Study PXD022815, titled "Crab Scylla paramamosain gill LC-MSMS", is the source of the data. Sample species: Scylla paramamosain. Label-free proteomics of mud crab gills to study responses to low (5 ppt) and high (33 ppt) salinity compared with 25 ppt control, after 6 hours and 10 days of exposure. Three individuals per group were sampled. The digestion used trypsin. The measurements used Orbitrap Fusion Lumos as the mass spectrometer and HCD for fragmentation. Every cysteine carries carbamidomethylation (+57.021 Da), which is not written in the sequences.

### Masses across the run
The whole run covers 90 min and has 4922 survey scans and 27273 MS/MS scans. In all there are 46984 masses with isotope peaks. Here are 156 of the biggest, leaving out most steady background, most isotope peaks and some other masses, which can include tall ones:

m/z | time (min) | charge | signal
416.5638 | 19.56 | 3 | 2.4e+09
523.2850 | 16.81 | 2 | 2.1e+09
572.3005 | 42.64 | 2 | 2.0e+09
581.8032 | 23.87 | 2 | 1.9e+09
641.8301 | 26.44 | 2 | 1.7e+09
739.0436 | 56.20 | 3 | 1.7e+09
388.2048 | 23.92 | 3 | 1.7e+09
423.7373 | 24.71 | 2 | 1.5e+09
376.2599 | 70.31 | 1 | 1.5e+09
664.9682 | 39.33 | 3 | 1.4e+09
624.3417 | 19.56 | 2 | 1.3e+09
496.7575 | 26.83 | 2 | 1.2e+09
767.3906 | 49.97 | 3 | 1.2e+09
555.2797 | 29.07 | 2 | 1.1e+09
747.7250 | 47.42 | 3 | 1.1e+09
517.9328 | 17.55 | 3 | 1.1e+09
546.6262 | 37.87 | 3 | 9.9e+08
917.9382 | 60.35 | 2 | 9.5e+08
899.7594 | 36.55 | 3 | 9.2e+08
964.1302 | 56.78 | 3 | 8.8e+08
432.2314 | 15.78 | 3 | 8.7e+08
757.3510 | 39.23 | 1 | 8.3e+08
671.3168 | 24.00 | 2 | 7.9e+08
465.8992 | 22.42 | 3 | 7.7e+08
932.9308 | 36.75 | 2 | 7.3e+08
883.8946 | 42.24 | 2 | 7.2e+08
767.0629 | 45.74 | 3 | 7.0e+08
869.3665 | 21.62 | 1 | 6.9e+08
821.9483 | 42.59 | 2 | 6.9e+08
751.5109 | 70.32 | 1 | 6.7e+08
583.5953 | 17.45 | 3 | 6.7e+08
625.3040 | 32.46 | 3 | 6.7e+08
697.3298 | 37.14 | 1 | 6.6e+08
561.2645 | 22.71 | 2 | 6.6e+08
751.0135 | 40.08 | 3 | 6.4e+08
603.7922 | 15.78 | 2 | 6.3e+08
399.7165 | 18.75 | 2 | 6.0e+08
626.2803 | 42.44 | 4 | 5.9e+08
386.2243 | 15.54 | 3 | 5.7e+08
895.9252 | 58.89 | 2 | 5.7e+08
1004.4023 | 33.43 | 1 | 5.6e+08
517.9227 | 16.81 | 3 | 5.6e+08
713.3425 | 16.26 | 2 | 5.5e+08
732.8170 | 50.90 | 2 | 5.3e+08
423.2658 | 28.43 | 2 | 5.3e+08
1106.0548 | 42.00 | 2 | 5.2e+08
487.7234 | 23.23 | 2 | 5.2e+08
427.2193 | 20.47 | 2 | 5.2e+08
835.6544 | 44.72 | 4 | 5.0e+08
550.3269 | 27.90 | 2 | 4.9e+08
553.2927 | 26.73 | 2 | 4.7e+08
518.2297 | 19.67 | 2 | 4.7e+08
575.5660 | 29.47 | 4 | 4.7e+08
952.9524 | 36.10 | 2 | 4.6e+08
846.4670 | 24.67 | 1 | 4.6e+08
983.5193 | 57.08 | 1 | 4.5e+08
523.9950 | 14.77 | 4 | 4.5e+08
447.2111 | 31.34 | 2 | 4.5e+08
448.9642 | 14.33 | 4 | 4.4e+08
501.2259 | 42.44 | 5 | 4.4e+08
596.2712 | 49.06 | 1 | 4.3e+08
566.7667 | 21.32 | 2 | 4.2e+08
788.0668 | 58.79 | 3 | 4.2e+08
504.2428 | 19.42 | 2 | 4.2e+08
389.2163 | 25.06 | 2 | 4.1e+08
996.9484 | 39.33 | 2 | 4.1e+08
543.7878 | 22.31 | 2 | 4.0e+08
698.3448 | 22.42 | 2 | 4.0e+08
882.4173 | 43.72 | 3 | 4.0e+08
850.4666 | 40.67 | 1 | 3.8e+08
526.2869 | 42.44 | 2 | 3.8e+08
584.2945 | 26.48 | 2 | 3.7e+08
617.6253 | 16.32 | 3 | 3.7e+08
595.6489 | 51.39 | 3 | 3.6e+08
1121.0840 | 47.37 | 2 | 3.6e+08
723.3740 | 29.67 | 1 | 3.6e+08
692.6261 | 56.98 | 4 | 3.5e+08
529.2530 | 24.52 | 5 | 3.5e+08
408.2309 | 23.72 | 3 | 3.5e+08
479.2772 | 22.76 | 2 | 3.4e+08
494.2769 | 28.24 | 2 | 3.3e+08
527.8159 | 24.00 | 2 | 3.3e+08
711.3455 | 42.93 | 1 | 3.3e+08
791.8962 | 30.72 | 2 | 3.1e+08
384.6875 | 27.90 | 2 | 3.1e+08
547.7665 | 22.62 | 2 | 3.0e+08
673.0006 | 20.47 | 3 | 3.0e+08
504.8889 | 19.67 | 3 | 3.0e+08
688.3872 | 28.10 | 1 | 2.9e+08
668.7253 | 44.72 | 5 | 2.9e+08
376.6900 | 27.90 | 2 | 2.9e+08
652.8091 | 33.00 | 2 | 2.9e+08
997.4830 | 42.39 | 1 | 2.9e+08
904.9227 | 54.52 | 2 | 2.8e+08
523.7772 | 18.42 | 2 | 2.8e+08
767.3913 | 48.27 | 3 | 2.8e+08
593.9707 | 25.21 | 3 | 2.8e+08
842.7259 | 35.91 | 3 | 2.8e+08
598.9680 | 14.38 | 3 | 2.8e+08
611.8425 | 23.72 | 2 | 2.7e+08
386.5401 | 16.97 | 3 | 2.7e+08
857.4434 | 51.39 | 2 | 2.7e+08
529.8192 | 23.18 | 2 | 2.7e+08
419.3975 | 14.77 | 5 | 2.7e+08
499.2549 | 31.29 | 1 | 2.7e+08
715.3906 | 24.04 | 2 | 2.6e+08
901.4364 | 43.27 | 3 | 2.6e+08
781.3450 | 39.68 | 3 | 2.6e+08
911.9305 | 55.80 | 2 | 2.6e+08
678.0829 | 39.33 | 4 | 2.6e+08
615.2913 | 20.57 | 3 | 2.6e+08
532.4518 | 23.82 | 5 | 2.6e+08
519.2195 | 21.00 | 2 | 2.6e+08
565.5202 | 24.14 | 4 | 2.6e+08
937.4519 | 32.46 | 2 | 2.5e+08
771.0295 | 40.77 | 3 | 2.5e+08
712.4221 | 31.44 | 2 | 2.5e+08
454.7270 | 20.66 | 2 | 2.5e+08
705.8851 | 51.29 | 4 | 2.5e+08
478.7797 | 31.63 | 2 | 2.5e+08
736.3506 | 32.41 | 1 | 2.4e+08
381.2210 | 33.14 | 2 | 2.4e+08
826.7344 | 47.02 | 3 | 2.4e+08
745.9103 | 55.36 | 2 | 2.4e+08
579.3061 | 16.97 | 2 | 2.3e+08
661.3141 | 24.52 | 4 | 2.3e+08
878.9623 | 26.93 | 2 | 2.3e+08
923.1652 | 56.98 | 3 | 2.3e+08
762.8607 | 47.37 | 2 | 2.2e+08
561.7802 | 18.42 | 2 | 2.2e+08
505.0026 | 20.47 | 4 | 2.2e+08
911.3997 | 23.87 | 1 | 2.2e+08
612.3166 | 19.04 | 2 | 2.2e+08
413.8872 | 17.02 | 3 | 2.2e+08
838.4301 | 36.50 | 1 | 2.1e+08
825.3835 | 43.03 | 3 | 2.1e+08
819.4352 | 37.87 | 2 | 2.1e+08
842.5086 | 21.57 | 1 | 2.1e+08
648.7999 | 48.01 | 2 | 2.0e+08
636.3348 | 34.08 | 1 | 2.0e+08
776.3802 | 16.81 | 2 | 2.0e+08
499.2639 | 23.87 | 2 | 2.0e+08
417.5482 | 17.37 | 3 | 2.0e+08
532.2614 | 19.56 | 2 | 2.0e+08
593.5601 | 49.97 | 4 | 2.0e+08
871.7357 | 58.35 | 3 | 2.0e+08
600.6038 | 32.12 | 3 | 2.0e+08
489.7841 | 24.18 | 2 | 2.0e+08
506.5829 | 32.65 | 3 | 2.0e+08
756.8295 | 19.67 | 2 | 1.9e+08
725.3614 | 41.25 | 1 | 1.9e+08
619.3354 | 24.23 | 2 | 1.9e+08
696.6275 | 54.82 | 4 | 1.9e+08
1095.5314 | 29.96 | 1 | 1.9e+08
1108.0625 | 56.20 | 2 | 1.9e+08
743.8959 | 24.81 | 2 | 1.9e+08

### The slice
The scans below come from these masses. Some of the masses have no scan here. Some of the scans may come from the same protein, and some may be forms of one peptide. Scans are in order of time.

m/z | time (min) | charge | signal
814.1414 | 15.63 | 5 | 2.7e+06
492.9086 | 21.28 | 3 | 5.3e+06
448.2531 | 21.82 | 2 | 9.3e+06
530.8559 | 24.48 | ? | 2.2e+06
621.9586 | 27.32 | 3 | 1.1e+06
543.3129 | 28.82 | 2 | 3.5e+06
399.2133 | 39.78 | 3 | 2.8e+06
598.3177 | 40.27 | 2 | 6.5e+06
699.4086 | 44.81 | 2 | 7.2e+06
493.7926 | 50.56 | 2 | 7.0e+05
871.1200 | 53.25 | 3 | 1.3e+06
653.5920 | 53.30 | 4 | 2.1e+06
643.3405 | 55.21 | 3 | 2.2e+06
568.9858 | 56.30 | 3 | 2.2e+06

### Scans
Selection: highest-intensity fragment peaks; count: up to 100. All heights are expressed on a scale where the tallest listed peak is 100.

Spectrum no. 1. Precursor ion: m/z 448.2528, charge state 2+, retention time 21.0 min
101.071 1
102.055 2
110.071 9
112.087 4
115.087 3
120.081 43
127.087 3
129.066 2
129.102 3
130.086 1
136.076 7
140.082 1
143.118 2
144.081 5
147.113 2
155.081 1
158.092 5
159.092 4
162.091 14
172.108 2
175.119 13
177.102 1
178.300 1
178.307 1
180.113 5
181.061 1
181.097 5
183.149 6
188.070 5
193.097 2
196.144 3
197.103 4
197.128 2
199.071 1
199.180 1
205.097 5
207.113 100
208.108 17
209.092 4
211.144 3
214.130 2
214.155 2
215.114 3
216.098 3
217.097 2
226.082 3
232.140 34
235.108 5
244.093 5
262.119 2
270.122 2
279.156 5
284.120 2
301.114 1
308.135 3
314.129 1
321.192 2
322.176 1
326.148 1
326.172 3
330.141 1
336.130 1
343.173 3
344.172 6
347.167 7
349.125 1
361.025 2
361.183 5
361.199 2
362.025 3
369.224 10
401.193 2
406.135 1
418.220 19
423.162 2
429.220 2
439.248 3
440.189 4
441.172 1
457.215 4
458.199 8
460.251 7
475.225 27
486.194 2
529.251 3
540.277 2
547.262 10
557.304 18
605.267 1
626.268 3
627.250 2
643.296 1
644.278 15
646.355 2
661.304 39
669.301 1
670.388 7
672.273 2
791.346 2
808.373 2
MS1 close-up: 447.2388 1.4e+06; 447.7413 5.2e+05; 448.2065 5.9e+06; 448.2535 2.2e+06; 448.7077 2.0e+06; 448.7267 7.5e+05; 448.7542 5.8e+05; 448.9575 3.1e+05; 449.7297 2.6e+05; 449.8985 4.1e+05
Peptide: QPLPLN(deam)GR [99%]
Protein: Carbonic anhydrase (O3P69_006338, A0AAW0U2T6)
Annotation: 101.071 a1, 112.087 imm(R-NH3), 158.092 y1-NH3, 175.119 y1, 208.108 b2-H2O, 209.092 b2-NH3, 214.130 y2-H2O, 215.114 y2-NH3, 232.140 y2, 279.156 y5++, 321.192 b3-H2O, 322.176 b3-NH3, 326.172 int. PLN(deam), 330.141 y3-NH3, 347.167 y3, 439.248 precursor-H2O++, 460.251 y4, 540.277 y5-NH3, 557.304 y5, 646.355 b6-H2O, 670.388 y6

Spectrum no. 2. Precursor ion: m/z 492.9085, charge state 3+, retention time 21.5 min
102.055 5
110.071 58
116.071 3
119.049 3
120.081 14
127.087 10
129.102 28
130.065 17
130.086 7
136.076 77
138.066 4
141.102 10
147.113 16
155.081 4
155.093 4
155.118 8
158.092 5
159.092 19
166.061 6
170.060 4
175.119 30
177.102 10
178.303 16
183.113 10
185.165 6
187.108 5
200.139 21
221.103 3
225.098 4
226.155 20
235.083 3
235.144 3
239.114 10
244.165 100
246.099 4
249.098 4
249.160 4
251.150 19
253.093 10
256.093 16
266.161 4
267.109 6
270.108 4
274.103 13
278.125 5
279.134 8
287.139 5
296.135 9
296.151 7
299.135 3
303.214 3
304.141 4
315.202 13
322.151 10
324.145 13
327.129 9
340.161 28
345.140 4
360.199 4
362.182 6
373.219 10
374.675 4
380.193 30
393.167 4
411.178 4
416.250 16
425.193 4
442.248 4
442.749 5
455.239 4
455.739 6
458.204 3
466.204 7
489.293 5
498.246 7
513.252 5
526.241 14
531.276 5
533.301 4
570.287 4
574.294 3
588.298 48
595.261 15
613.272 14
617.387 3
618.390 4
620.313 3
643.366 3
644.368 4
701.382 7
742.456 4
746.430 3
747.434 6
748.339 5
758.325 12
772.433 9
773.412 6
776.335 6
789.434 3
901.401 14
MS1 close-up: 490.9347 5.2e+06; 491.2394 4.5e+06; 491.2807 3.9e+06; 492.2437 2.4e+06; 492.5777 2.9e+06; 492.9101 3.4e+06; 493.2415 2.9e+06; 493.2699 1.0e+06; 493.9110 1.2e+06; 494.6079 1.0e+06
Peptide: TTHWSYIGDTAPK [99%]
Protein: Carbonic anhydrase (O3P69_006338, A0AAW0U2T6)
Annotation: 110.071 imm(H), 129.102 y1-H2O, 130.086 y1-NH3, 136.076 imm(Y), 147.113 y1, 159.092 imm(W), 221.103 int. TH-H2O, 226.155 y2-H2O, 239.114 int. TH, 244.165 y2, 256.093 int. GDT-H2O, 274.103 int. GDT, 296.151 int. HW-CO, 315.202 y3, 322.151 b3-H2O, 324.145 int. HW, 340.161 b3, 345.140 int. GDTA, 393.167 int. HWS-H2O, 411.178 int. HWS, 416.250 y4, 425.193 int. THW, 498.246 a4, 526.241 b4, 531.276 y5, 570.287 y6-H2O, 588.298 y6, 595.261 b5-H2O, 613.272 b5, 701.382 y7, 748.339 a6, 758.325 b6-H2O, 776.335 b6

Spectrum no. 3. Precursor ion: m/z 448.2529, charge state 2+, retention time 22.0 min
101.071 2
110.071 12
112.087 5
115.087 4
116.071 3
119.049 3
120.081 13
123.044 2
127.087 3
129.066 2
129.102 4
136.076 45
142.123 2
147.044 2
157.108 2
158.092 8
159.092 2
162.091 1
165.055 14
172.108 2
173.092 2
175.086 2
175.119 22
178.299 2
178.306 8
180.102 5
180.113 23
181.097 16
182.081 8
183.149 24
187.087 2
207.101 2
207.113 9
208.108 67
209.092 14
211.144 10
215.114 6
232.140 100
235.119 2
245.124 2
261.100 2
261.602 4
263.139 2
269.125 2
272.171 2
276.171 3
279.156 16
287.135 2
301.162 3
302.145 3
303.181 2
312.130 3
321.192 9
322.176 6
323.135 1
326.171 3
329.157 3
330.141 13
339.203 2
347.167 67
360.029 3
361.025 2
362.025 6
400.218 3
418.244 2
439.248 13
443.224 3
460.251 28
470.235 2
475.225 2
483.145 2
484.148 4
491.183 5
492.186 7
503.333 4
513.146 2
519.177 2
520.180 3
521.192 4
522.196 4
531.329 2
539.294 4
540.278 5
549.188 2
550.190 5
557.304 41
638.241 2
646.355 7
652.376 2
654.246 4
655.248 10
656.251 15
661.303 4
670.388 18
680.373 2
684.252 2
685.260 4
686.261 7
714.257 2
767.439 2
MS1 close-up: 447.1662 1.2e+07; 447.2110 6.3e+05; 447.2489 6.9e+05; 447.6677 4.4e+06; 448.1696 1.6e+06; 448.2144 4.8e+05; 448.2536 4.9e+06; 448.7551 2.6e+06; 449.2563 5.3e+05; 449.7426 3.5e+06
The same precursor as scan 1. Recurring here: scan 1's y1, y2, y3, y4, y5, y5++ and y6.
Peptide: QPLPLN(deam)GR [99%]
Protein: Carbonic anhydrase (O3P69_006338, A0AAW0U2T6)
Annotation: 101.071 a1, 112.087 imm(R-NH3), 157.108 y1-H2O, 158.092 y1-NH3, 175.119 y1, 183.149 int. PL-CO, 208.108 b2-H2O, 209.092 b2-NH3, 211.144 int. PL, 215.114 y2-NH3, 232.140 y2, 279.156 y5++, 321.192 b3-H2O, 322.176 b3-NH3, 326.171 int. PLN(deam), 329.157 y3-H2O, 330.141 y3-NH3, 339.203 b3, 347.167 y3, 418.244 b4-H2O, 439.248 precursor-H2O++, 443.224 y4-NH3, 460.251 y4, 531.329 b5-H2O, 540.278 y5-NH3, 557.304 y5, 646.355 b6-H2O, 670.388 y6, 767.439 y7

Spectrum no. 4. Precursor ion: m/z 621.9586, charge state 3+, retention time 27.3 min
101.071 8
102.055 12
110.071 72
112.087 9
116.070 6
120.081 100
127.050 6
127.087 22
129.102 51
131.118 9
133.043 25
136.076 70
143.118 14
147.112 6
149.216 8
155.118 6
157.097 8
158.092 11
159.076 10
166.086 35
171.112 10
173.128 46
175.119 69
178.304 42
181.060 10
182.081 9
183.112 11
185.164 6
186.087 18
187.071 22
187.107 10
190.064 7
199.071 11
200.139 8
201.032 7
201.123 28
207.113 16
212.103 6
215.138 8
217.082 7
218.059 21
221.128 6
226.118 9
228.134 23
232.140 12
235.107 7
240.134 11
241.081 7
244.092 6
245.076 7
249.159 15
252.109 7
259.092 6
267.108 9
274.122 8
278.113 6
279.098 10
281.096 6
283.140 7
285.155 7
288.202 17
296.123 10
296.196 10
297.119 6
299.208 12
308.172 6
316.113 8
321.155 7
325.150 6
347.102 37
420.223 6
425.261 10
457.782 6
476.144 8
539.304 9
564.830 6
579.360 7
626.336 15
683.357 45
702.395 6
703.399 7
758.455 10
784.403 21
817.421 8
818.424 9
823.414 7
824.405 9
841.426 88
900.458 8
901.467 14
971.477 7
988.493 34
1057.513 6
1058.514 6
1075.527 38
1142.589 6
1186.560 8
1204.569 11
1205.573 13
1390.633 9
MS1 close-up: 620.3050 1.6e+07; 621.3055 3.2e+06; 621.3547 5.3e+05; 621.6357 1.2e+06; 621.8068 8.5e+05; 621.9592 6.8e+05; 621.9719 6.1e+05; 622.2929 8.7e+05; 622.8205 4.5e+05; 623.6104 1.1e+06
Peptide: LSICGEESFGTGSNHIR [99%]
Protein: phosphoglucomutase (alpha-D-glucose-1,6-bisphosphate-dependent) (O3P69_006281, A0AAW0U1Y4)
Annotation: 102.055 imm(E), 110.071 imm(H), 112.087 imm(R-NH3), 120.081 imm(F), 133.043 imm(C(cam)), 158.092 y1-NH3, 159.076 int. GT, 173.128 a2, 175.119 y1, 183.112 b2-H2O, 187.071 int. GE, 190.064 int. CG-CO, 199.071 int. ES-H2O, 201.123 b2, 207.113 int. SF-CO, 217.082 int. ES, 218.059 int. CG, 235.107 int. SF, 241.081 int. EE-H2O, 252.109 int. NH, 259.092 int. EE, 274.122 int. IC, 288.202 y2, 296.196 b3-H2O, 316.113 int. GEE, 347.102 int. CGE, 425.261 y3, 476.144 int. CGEE, 539.304 y4, 626.336 y5, 683.357 y6, 784.403 y7, 823.414 y8-H2O, 824.405 y8-NH3, 841.426 y8, 988.493 y9, 1057.513 y10-H2O, 1058.514 y10-H2O M+1, 1075.527 y10, 1186.560 y11-H2O, 1204.569 y11, 1205.573 y11 M+1, 1390.633 y13

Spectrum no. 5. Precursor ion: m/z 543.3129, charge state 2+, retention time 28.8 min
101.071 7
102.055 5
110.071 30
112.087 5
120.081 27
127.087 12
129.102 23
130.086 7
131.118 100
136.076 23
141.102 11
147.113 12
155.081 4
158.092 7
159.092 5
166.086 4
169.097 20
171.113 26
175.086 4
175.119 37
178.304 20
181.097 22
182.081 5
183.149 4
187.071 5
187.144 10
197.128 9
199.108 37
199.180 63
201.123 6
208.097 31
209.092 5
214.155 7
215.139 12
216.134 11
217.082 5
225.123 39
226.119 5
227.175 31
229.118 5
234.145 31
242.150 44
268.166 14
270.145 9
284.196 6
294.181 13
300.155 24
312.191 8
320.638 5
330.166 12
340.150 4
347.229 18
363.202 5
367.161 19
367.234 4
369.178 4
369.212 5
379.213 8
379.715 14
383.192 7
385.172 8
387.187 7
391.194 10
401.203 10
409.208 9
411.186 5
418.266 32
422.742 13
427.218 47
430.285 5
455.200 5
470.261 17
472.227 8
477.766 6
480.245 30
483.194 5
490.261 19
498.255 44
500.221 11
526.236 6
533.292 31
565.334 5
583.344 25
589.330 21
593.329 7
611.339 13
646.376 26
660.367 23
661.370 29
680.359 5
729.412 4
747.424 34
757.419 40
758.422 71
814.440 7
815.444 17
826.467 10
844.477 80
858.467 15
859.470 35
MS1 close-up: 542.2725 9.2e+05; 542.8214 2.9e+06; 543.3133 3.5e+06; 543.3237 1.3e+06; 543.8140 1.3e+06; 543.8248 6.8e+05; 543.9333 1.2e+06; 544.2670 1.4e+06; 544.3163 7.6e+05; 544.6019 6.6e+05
Peptide: LQPTIDALSK [99%]
Protein: Carbonic anhydrase (O3P69_006338, A0AAW0U2T6)
Annotation: 101.071 imm(Q), 129.102 y1-H2O, 130.086 y1-NH3, 147.113 y1, 214.155 a2, 216.134 y2-H2O, 225.123 b2-NH3, 234.145 y2, 242.150 b2, 294.181 int. PTI-H2O, 300.155 int. IDA, 312.191 int. PTI, 330.166 int. TID, 347.229 y3, 387.187 int. DALS, 401.203 int. TIDA, 418.266 y4, 422.742 y8++, 427.218 int. PTID, 477.766 y9-H2O++, 498.255 int. PTIDA, 533.292 y5, 611.339 int. PTIDAL, 646.376 y6, 729.412 y7-H2O, 747.424 y7, 826.467 y8-H2O, 844.477 y8

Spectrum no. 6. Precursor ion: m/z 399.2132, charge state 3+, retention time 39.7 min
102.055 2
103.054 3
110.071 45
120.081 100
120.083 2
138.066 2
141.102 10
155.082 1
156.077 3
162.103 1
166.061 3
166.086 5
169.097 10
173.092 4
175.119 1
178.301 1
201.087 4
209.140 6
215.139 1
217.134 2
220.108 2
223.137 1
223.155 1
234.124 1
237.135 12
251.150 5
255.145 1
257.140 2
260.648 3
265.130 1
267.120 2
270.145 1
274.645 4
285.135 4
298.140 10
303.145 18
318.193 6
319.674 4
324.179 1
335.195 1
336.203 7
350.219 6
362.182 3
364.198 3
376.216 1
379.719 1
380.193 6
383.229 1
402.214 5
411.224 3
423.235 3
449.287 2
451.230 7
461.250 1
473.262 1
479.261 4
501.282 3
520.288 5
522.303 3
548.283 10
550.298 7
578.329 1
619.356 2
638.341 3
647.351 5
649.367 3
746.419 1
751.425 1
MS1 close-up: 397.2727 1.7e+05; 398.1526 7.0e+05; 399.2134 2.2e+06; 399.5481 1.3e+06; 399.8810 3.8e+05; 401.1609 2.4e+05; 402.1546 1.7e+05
Peptide: FPAELHVVHF [90%]
Protein: Carbonic anhydrase (O3P69_006338, A0AAW0U2T6)
Annotation: 102.055 imm(E), 110.071 imm(H), 120.081 imm(F), 141.102 int. PA-CO, 166.086 y1, 169.097 int. PA, 173.092 int. AE-CO, 201.087 int. AE, 209.140 int. HV-CO, 217.134 a2, 223.155 int. LH-CO, 237.135 int. HV, 251.150 int. LH, 285.135 y2-H2O, 298.140 int. PAE, 303.145 y2, 319.674 y5++, 336.203 int. HVV, 350.219 int. LHV, 362.182 int. ELH-H2O, 376.216 y6++, 380.193 int. ELH, 402.214 y3, 411.224 int. PAEL, 449.287 int. LHVV, 451.230 int. AELH, 473.262 int. HVVH, 479.261 int. ELHV, 501.282 y4, 548.283 int. PAELH, 638.341 y5, 647.351 int. PAELHV, 751.425 y6

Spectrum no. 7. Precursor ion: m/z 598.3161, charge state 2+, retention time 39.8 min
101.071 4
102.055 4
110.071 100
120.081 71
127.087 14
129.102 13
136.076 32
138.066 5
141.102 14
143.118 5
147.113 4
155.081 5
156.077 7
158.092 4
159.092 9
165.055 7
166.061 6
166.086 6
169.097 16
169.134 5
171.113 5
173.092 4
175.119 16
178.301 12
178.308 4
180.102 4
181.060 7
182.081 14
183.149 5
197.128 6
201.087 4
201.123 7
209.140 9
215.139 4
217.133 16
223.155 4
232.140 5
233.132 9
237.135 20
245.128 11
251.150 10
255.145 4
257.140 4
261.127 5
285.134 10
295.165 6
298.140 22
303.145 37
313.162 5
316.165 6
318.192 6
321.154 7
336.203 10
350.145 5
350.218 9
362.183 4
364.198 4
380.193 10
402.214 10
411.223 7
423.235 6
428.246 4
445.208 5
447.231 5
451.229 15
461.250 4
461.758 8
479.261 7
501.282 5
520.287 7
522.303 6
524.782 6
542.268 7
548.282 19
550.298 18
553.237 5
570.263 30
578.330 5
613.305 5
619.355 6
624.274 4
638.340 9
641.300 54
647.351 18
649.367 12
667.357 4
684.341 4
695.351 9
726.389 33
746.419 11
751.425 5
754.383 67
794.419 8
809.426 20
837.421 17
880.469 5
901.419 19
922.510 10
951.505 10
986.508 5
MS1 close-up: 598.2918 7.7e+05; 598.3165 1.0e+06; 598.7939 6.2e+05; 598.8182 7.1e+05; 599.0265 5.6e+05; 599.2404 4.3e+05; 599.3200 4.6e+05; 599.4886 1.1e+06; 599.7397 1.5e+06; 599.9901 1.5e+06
Same neutral mass as scan 6, in a different charge state and at about the same time. The peaks in common include scan 6's y1, y2, y3, y4, y5 and y6.
Peptide: FPAELHVVHF [99%]
Protein: Carbonic anhydrase (O3P69_006338, A0AAW0U2T6)
Annotation: 102.055 imm(E), 110.071 imm(H), 120.081 imm(F), 166.086 y1, 217.133 a2, 245.128 b2, 285.134 y2-H2O, 298.140 int. PAE, 303.145 y2, 316.165 b3, 336.203 int. HVV, 350.218 int. LHV, 362.183 int. ELH-H2O, 380.193 int. ELH, 402.214 y3, 411.223 int. PAEL, 445.208 b4, 451.229 int. AELH, 479.261 int. ELHV, 501.282 y4, 524.782 y9++, 548.282 int. PAELH, 638.340 y5, 647.351 int. PAELHV, 667.357 a6, 695.351 b6, 751.425 y6, 794.419 b7, 880.469 y7, 951.505 y8

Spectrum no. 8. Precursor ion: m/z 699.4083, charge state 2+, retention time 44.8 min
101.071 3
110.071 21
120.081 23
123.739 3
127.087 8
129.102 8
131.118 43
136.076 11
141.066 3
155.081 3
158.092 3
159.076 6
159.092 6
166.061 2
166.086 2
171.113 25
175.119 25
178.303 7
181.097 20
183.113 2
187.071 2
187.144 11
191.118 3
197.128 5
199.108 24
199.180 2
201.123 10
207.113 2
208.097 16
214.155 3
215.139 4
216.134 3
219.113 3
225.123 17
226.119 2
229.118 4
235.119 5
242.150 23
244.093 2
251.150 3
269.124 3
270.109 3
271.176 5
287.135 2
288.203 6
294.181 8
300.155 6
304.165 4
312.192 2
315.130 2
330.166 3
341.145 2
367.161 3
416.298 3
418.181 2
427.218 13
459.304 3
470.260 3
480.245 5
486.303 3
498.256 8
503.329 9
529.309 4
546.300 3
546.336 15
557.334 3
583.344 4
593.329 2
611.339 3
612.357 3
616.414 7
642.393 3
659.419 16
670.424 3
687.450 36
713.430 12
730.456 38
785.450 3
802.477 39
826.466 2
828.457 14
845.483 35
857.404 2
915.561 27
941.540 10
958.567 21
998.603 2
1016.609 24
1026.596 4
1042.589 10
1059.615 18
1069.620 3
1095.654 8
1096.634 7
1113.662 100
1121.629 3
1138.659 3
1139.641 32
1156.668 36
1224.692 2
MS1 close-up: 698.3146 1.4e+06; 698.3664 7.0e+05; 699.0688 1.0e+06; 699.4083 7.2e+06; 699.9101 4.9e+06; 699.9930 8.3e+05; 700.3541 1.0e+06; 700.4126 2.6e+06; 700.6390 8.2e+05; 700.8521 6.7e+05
Compared with scan 5, this peptide measures about 312.19 Da heavier. The peaks in common include scan 5's b2. Moved by the same mass: scan 5's y1 to 459.304 (y3 here), y2 to 546.336 (y4 here), y3 to 659.419 (y5 here), y4 to 730.456 (y6 here), y5 to 845.483 (y7 here).
Peptide: LQPTIDALSK(carb)IR [85%]
Protein: Carbonic anhydrase (O3P69_006338, A0AAW0U2T6)
Annotation: 101.071 imm(Q), 158.092 y1-NH3, 175.119 y1, 214.155 a2, 225.123 b2-NH3, 242.150 b2, 271.176 y2-NH3, 288.203 y2, 294.181 int. PTI-H2O, 300.155 int. IDA, 312.192 int. PTI, 330.166 int. TID, 427.218 int. PTID, 459.304 y3, 498.256 int. PTIDA, 529.309 y4-NH3, 546.336 y4, 611.339 int. PTIDAL, 612.357 b11++, 642.393 y5-NH3, 659.419 y5, 713.430 y6-NH3, 730.456 y6, 828.457 y7-NH3, 845.483 y7, 941.540 y8-NH3, 958.567 y8, 1042.589 y9-NH3, 1059.615 y9, 1138.659 y10-H2O, 1139.641 y10-NH3, 1156.668 y10

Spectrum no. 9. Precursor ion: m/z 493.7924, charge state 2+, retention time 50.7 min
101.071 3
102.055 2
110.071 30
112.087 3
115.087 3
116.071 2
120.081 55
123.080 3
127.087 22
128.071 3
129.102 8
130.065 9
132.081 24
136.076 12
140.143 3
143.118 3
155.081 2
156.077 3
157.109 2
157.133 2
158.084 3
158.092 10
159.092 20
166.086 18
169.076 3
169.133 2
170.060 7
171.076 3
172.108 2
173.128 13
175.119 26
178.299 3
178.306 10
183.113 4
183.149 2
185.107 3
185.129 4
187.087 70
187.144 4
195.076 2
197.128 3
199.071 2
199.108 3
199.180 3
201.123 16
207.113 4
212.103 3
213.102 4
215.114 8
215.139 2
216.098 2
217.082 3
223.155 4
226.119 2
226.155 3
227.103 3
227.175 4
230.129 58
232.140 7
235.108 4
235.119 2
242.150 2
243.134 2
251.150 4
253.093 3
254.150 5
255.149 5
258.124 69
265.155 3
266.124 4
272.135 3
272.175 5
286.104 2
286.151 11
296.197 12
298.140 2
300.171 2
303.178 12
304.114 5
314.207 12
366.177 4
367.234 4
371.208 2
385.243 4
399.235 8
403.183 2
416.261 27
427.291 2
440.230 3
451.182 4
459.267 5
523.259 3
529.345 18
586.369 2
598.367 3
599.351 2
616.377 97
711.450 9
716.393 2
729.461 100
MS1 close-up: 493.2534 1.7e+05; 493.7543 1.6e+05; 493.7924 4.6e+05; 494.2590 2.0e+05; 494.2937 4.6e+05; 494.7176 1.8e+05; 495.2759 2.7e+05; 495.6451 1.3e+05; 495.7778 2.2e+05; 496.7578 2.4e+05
Peptide: AWLSILAGR [99%]
Protein: phosphoglucomutase (alpha-D-glucose-1,6-bisphosphate-dependent) (O3P69_006281, A0AAW0U1Y4)
Annotation: 112.087 imm(R-NH3), 157.109 y1-H2O, 157.133 int. LA-CO, 158.092 y1-NH3, 159.092 imm(W), 173.128 int. LS-CO, 175.119 y1, 183.113 int. LS-H2O, 185.129 int. LA, 199.180 int. IL-CO, 201.123 int. LS, 215.114 y2-NH3, 227.175 int. IL, 230.129 a2, 232.140 y2, 242.150 int. LAG, 258.124 b2, 272.175 int. WL-CO, 286.151 y3-NH3, 296.197 int. LSI-H2O, 300.171 int. WL, 303.178 y3, 314.207 int. LSI, 371.208 b3, 385.243 int. SILA, 399.235 y4-NH3, 416.261 y4, 427.291 int. LSIL, 440.230 b4-H2O, 529.345 y5, 598.367 y6-H2O, 599.351 y6-NH3, 616.377 y6, 711.450 y7-H2O, 729.461 y7

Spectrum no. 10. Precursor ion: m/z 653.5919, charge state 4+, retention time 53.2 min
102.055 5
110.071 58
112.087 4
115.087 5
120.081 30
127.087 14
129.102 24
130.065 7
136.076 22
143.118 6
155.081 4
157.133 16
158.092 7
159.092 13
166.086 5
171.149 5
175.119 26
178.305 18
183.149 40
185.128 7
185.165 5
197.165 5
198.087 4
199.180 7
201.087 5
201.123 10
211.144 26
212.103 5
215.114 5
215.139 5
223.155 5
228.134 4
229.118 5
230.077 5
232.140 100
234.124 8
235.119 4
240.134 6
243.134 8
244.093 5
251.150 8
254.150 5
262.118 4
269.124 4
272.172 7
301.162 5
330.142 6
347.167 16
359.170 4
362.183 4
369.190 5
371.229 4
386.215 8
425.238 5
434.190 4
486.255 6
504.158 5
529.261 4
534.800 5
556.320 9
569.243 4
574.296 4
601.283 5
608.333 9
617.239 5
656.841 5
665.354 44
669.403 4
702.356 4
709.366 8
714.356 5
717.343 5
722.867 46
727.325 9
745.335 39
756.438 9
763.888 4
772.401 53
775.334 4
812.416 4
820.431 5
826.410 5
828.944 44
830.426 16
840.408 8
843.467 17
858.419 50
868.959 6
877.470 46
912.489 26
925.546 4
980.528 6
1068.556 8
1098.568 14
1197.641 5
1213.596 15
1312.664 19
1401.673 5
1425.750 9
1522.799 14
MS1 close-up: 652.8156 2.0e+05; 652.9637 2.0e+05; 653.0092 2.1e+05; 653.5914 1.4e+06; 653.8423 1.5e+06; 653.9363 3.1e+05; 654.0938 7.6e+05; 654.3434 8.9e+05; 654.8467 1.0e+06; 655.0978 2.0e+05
Peptide: KLEDDSGLPLVDNFRPLQNLN(deam)GR [99%]
Protein: Carbonic anhydrase (O3P69_006338, A0AAW0U2T6)
Annotation: 102.055 imm(E), 112.087 imm(R-NH3), 120.081 imm(F), 158.092 y1-NH3, 175.119 y1, 183.149 int. LP-CO, 201.123 int. LN(deam)-CO, 211.144 int. LP, 215.114 y2-NH3, 215.139 int. LE-CO, 228.134 int. NL, 229.118 int. LN(deam), 230.077 int. DN, 232.140 y2, 234.124 int. NF-CO, 235.119 b4-NH3++, 243.134 int. LE, 262.118 int. NF, 330.142 y3-NH3, 347.167 y3, 371.229 b3, 425.238 int. PLVD, 486.255 b4, 534.800 y9++, 574.296 y5, 601.283 b5, 608.333 y10++, 656.841 y11-NH3++, 665.354 y11++, 702.356 y6, 709.366 y19+++, 714.356 y12-NH3++, 717.343 a7, 722.867 y12++, 727.325 b7-H2O, 745.335 b7, 763.888 y13-NH3++, 772.401 y13++, 820.431 y14-NH3++, 828.944 y14++, 830.426 a8, 840.408 b8-H2O, 858.419 b8, 868.959 y15-NH3++, 877.470 y15++, 912.489 y8, 1068.556 b10, 1312.664 y11-NH3

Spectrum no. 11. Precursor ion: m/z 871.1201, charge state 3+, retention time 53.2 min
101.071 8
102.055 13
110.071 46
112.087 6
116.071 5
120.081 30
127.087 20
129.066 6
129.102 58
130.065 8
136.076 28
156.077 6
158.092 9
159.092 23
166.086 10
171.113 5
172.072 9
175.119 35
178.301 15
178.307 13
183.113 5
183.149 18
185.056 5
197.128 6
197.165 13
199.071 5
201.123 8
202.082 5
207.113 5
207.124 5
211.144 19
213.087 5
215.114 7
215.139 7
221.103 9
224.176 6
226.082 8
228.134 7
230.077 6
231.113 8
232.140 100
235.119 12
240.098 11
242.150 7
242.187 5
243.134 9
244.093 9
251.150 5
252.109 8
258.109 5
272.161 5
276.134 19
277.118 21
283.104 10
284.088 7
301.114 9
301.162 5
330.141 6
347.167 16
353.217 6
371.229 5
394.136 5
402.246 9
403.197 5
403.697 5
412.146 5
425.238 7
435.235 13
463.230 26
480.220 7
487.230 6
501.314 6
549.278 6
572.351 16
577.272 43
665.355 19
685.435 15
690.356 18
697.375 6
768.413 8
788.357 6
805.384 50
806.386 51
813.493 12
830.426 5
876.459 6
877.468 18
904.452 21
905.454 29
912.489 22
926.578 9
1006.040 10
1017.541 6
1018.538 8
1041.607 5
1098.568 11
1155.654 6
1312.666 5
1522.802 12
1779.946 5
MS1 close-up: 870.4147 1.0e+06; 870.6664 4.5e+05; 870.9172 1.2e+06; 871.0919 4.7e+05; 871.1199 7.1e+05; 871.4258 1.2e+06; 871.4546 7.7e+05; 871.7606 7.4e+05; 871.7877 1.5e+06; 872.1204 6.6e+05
The same neutral mass as scan 10, at another charge and at about the same time. Shared peaks include that scan's b3, y1, y2, y3, y8, y11++ and y15++.
Peptide: KLEDDSGLPLVDNFRPLQNLN(deam)GR [90%]
Protein: Carbonic anhydrase (O3P69_006338, A0AAW0U2T6)
Annotation: 101.071 imm(Q), 102.055 imm(E), 112.087 imm(R-NH3), 120.081 imm(F), 158.092 y1-NH3, 175.119 y1, 215.114 y2-NH3, 224.176 b2-H2O, 232.140 y2, 235.119 b4-NH3++, 242.187 b2, 330.141 y3-NH3, 347.167 y3, 353.217 b3-H2O, 371.229 b3, 425.238 int. PLVD, 665.355 y11++, 877.468 y15++, 912.489 y8, 1006.040 y18++, 1312.666 y11-NH3

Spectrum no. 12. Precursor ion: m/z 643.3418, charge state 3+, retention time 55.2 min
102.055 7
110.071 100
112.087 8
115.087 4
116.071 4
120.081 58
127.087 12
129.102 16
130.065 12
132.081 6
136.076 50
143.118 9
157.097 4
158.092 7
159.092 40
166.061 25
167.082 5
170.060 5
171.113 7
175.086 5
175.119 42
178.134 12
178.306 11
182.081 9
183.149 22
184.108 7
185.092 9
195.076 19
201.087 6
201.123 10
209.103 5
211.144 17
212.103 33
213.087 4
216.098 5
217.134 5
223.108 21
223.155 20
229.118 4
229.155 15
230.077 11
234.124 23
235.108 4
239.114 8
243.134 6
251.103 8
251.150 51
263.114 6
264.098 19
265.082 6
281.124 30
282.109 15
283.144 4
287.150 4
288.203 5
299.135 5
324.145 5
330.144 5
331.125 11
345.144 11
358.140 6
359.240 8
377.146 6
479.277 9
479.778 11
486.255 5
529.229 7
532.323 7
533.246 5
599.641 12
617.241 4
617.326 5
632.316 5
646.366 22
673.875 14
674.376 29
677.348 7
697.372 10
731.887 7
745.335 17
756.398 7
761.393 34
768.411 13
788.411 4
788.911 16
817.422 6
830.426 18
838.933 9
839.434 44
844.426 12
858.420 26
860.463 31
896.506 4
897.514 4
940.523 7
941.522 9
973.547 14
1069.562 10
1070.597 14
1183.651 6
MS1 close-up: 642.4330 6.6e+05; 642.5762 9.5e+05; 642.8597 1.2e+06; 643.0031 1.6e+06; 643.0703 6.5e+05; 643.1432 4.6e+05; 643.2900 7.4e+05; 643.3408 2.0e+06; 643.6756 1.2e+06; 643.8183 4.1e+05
Compared with scan 10, the neutral mass is about 683.33 Da lighter. Recurring here: scan 10's b4, b7 and b8. Moved by the same mass: that scan's y8 to 229.155 (y2 here).
Peptide: KLEDDSGLPLVDNFRPL [99%]
Protein: Carbonic anhydrase (O3P69_006338, A0AAW0U2T6)
Annotation: 102.055 imm(E), 112.087 imm(R-NH3), 120.081 imm(F), 211.144 y2-H2O, 229.155 y2, 486.255 b4, 532.323 y4, 646.366 y5, 745.335 b7, 761.393 y6, 830.426 a8, 858.420 b8, 860.463 y7, 973.547 y8, 1070.597 y9

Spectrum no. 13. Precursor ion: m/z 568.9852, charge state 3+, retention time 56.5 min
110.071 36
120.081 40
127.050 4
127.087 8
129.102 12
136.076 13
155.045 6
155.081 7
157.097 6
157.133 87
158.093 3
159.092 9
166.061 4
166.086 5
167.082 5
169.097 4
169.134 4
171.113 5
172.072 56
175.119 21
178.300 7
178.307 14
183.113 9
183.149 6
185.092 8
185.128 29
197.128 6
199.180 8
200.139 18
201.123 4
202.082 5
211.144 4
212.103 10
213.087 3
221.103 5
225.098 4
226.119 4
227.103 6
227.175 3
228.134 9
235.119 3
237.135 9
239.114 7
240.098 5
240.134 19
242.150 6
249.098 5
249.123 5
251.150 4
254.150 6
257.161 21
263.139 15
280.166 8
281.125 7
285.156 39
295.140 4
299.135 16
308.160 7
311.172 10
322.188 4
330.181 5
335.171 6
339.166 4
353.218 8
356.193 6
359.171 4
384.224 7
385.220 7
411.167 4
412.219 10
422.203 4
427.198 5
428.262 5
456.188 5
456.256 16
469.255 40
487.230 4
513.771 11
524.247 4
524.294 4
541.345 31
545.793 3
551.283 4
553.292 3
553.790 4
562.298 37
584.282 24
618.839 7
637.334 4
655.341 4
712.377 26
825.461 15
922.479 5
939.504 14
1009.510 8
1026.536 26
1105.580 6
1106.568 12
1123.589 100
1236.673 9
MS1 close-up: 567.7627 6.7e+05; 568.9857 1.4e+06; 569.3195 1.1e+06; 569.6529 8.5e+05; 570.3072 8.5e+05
Peptide: ALGNILPSNLKDFFR [99%]
Protein: Carbonic anhydrase (O3P69_006338, A0AAW0U2T6)
Annotation: 120.081 imm(F), 157.097 int. PS-CO, 157.133 a2, 158.093 y1-NH3, 167.082 int. PS-H2O, 171.113 int. LG, 172.072 int. GN, 175.119 y1, 183.149 int. LP-CO, 185.092 int. PS, 185.128 b2, 199.180 int. IL-CO, 200.139 int. NI-CO, 202.082 int. SN, 211.144 int. LP, 227.175 int. IL, 228.134 int. NI, 242.150 b3, 281.125 int. PSN-H2O, 285.156 int. LGN, 299.135 int. PSN, 322.188 y2, 339.166 b4-NH3, 356.193 b4, 412.219 int. LPSN, 469.255 y3, 513.771 y8++, 553.292 y9-H2O++, 553.790 y9-NH3++, 562.298 y9++, 584.282 y4, 655.341 int. PSNLKD, 712.377 y5, 825.461 y6, 922.479 y7-NH3, 939.504 y7, 1009.510 y8-NH3, 1026.536 y8, 1105.580 y9-H2O, 1106.568 y9-NH3, 1123.589 y9

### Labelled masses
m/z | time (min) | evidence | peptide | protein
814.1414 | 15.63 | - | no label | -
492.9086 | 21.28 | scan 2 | TTHWSYIGDTAPK | Carbonic anhydrase (A0AAW0U2T6)
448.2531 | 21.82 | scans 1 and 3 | QPLPLN(deam)GR | Carbonic anhydrase (A0AAW0U2T6)
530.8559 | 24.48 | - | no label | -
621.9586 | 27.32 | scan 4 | LSICGEESFGTGSNHIR | phosphoglucomutase (alpha-D-glucose-1,6-bisphosphate-dependent) (A0AAW0U1Y4)
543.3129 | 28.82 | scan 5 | LQPTIDALSK | Carbonic anhydrase (A0AAW0U2T6)
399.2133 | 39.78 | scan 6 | FPAELHVVHF | Carbonic anhydrase (A0AAW0U2T6)
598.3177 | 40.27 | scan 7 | FPAELHVVHF | Carbonic anhydrase (A0AAW0U2T6)
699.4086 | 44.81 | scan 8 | LQPTIDALSK(carb)IR | Carbonic anhydrase (A0AAW0U2T6)
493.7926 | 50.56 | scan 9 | AWLSILAGR | phosphoglucomutase (alpha-D-glucose-1,6-bisphosphate-dependent) (A0AAW0U1Y4)
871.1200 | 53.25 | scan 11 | KLEDDSGLPLVDNFRPLQNLN(deam)GR | Carbonic anhydrase (A0AAW0U2T6)
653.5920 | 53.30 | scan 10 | KLEDDSGLPLVDNFRPLQNLN(deam)GR | Carbonic anhydrase (A0AAW0U2T6)
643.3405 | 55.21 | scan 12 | KLEDDSGLPLVDNFRPL | Carbonic anhydrase (A0AAW0U2T6)
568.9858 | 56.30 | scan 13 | ALGNILPSNLKDFFR | Carbonic anhydrase (A0AAW0U2T6)

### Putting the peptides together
- Scans 1, 2, 3, 5, 6, 7, 8, 10, 11, 12 and 13: 8 peptides of Carbonic anhydrase (O3P69_006338, A0AAW0U2T6). These scans cover residues 436-443, 451-463, 563-572, 606-617, 629-643 and 678-700 of its 725 residues.
- Scans 4 and 9: 2 peptides of phosphoglucomutase (alpha-D-glucose-1,6-bisphosphate-dependent) (O3P69_006281, A0AAW0U1Y4). These scans cover residues 370-386 and 396-404 of its 561 residues.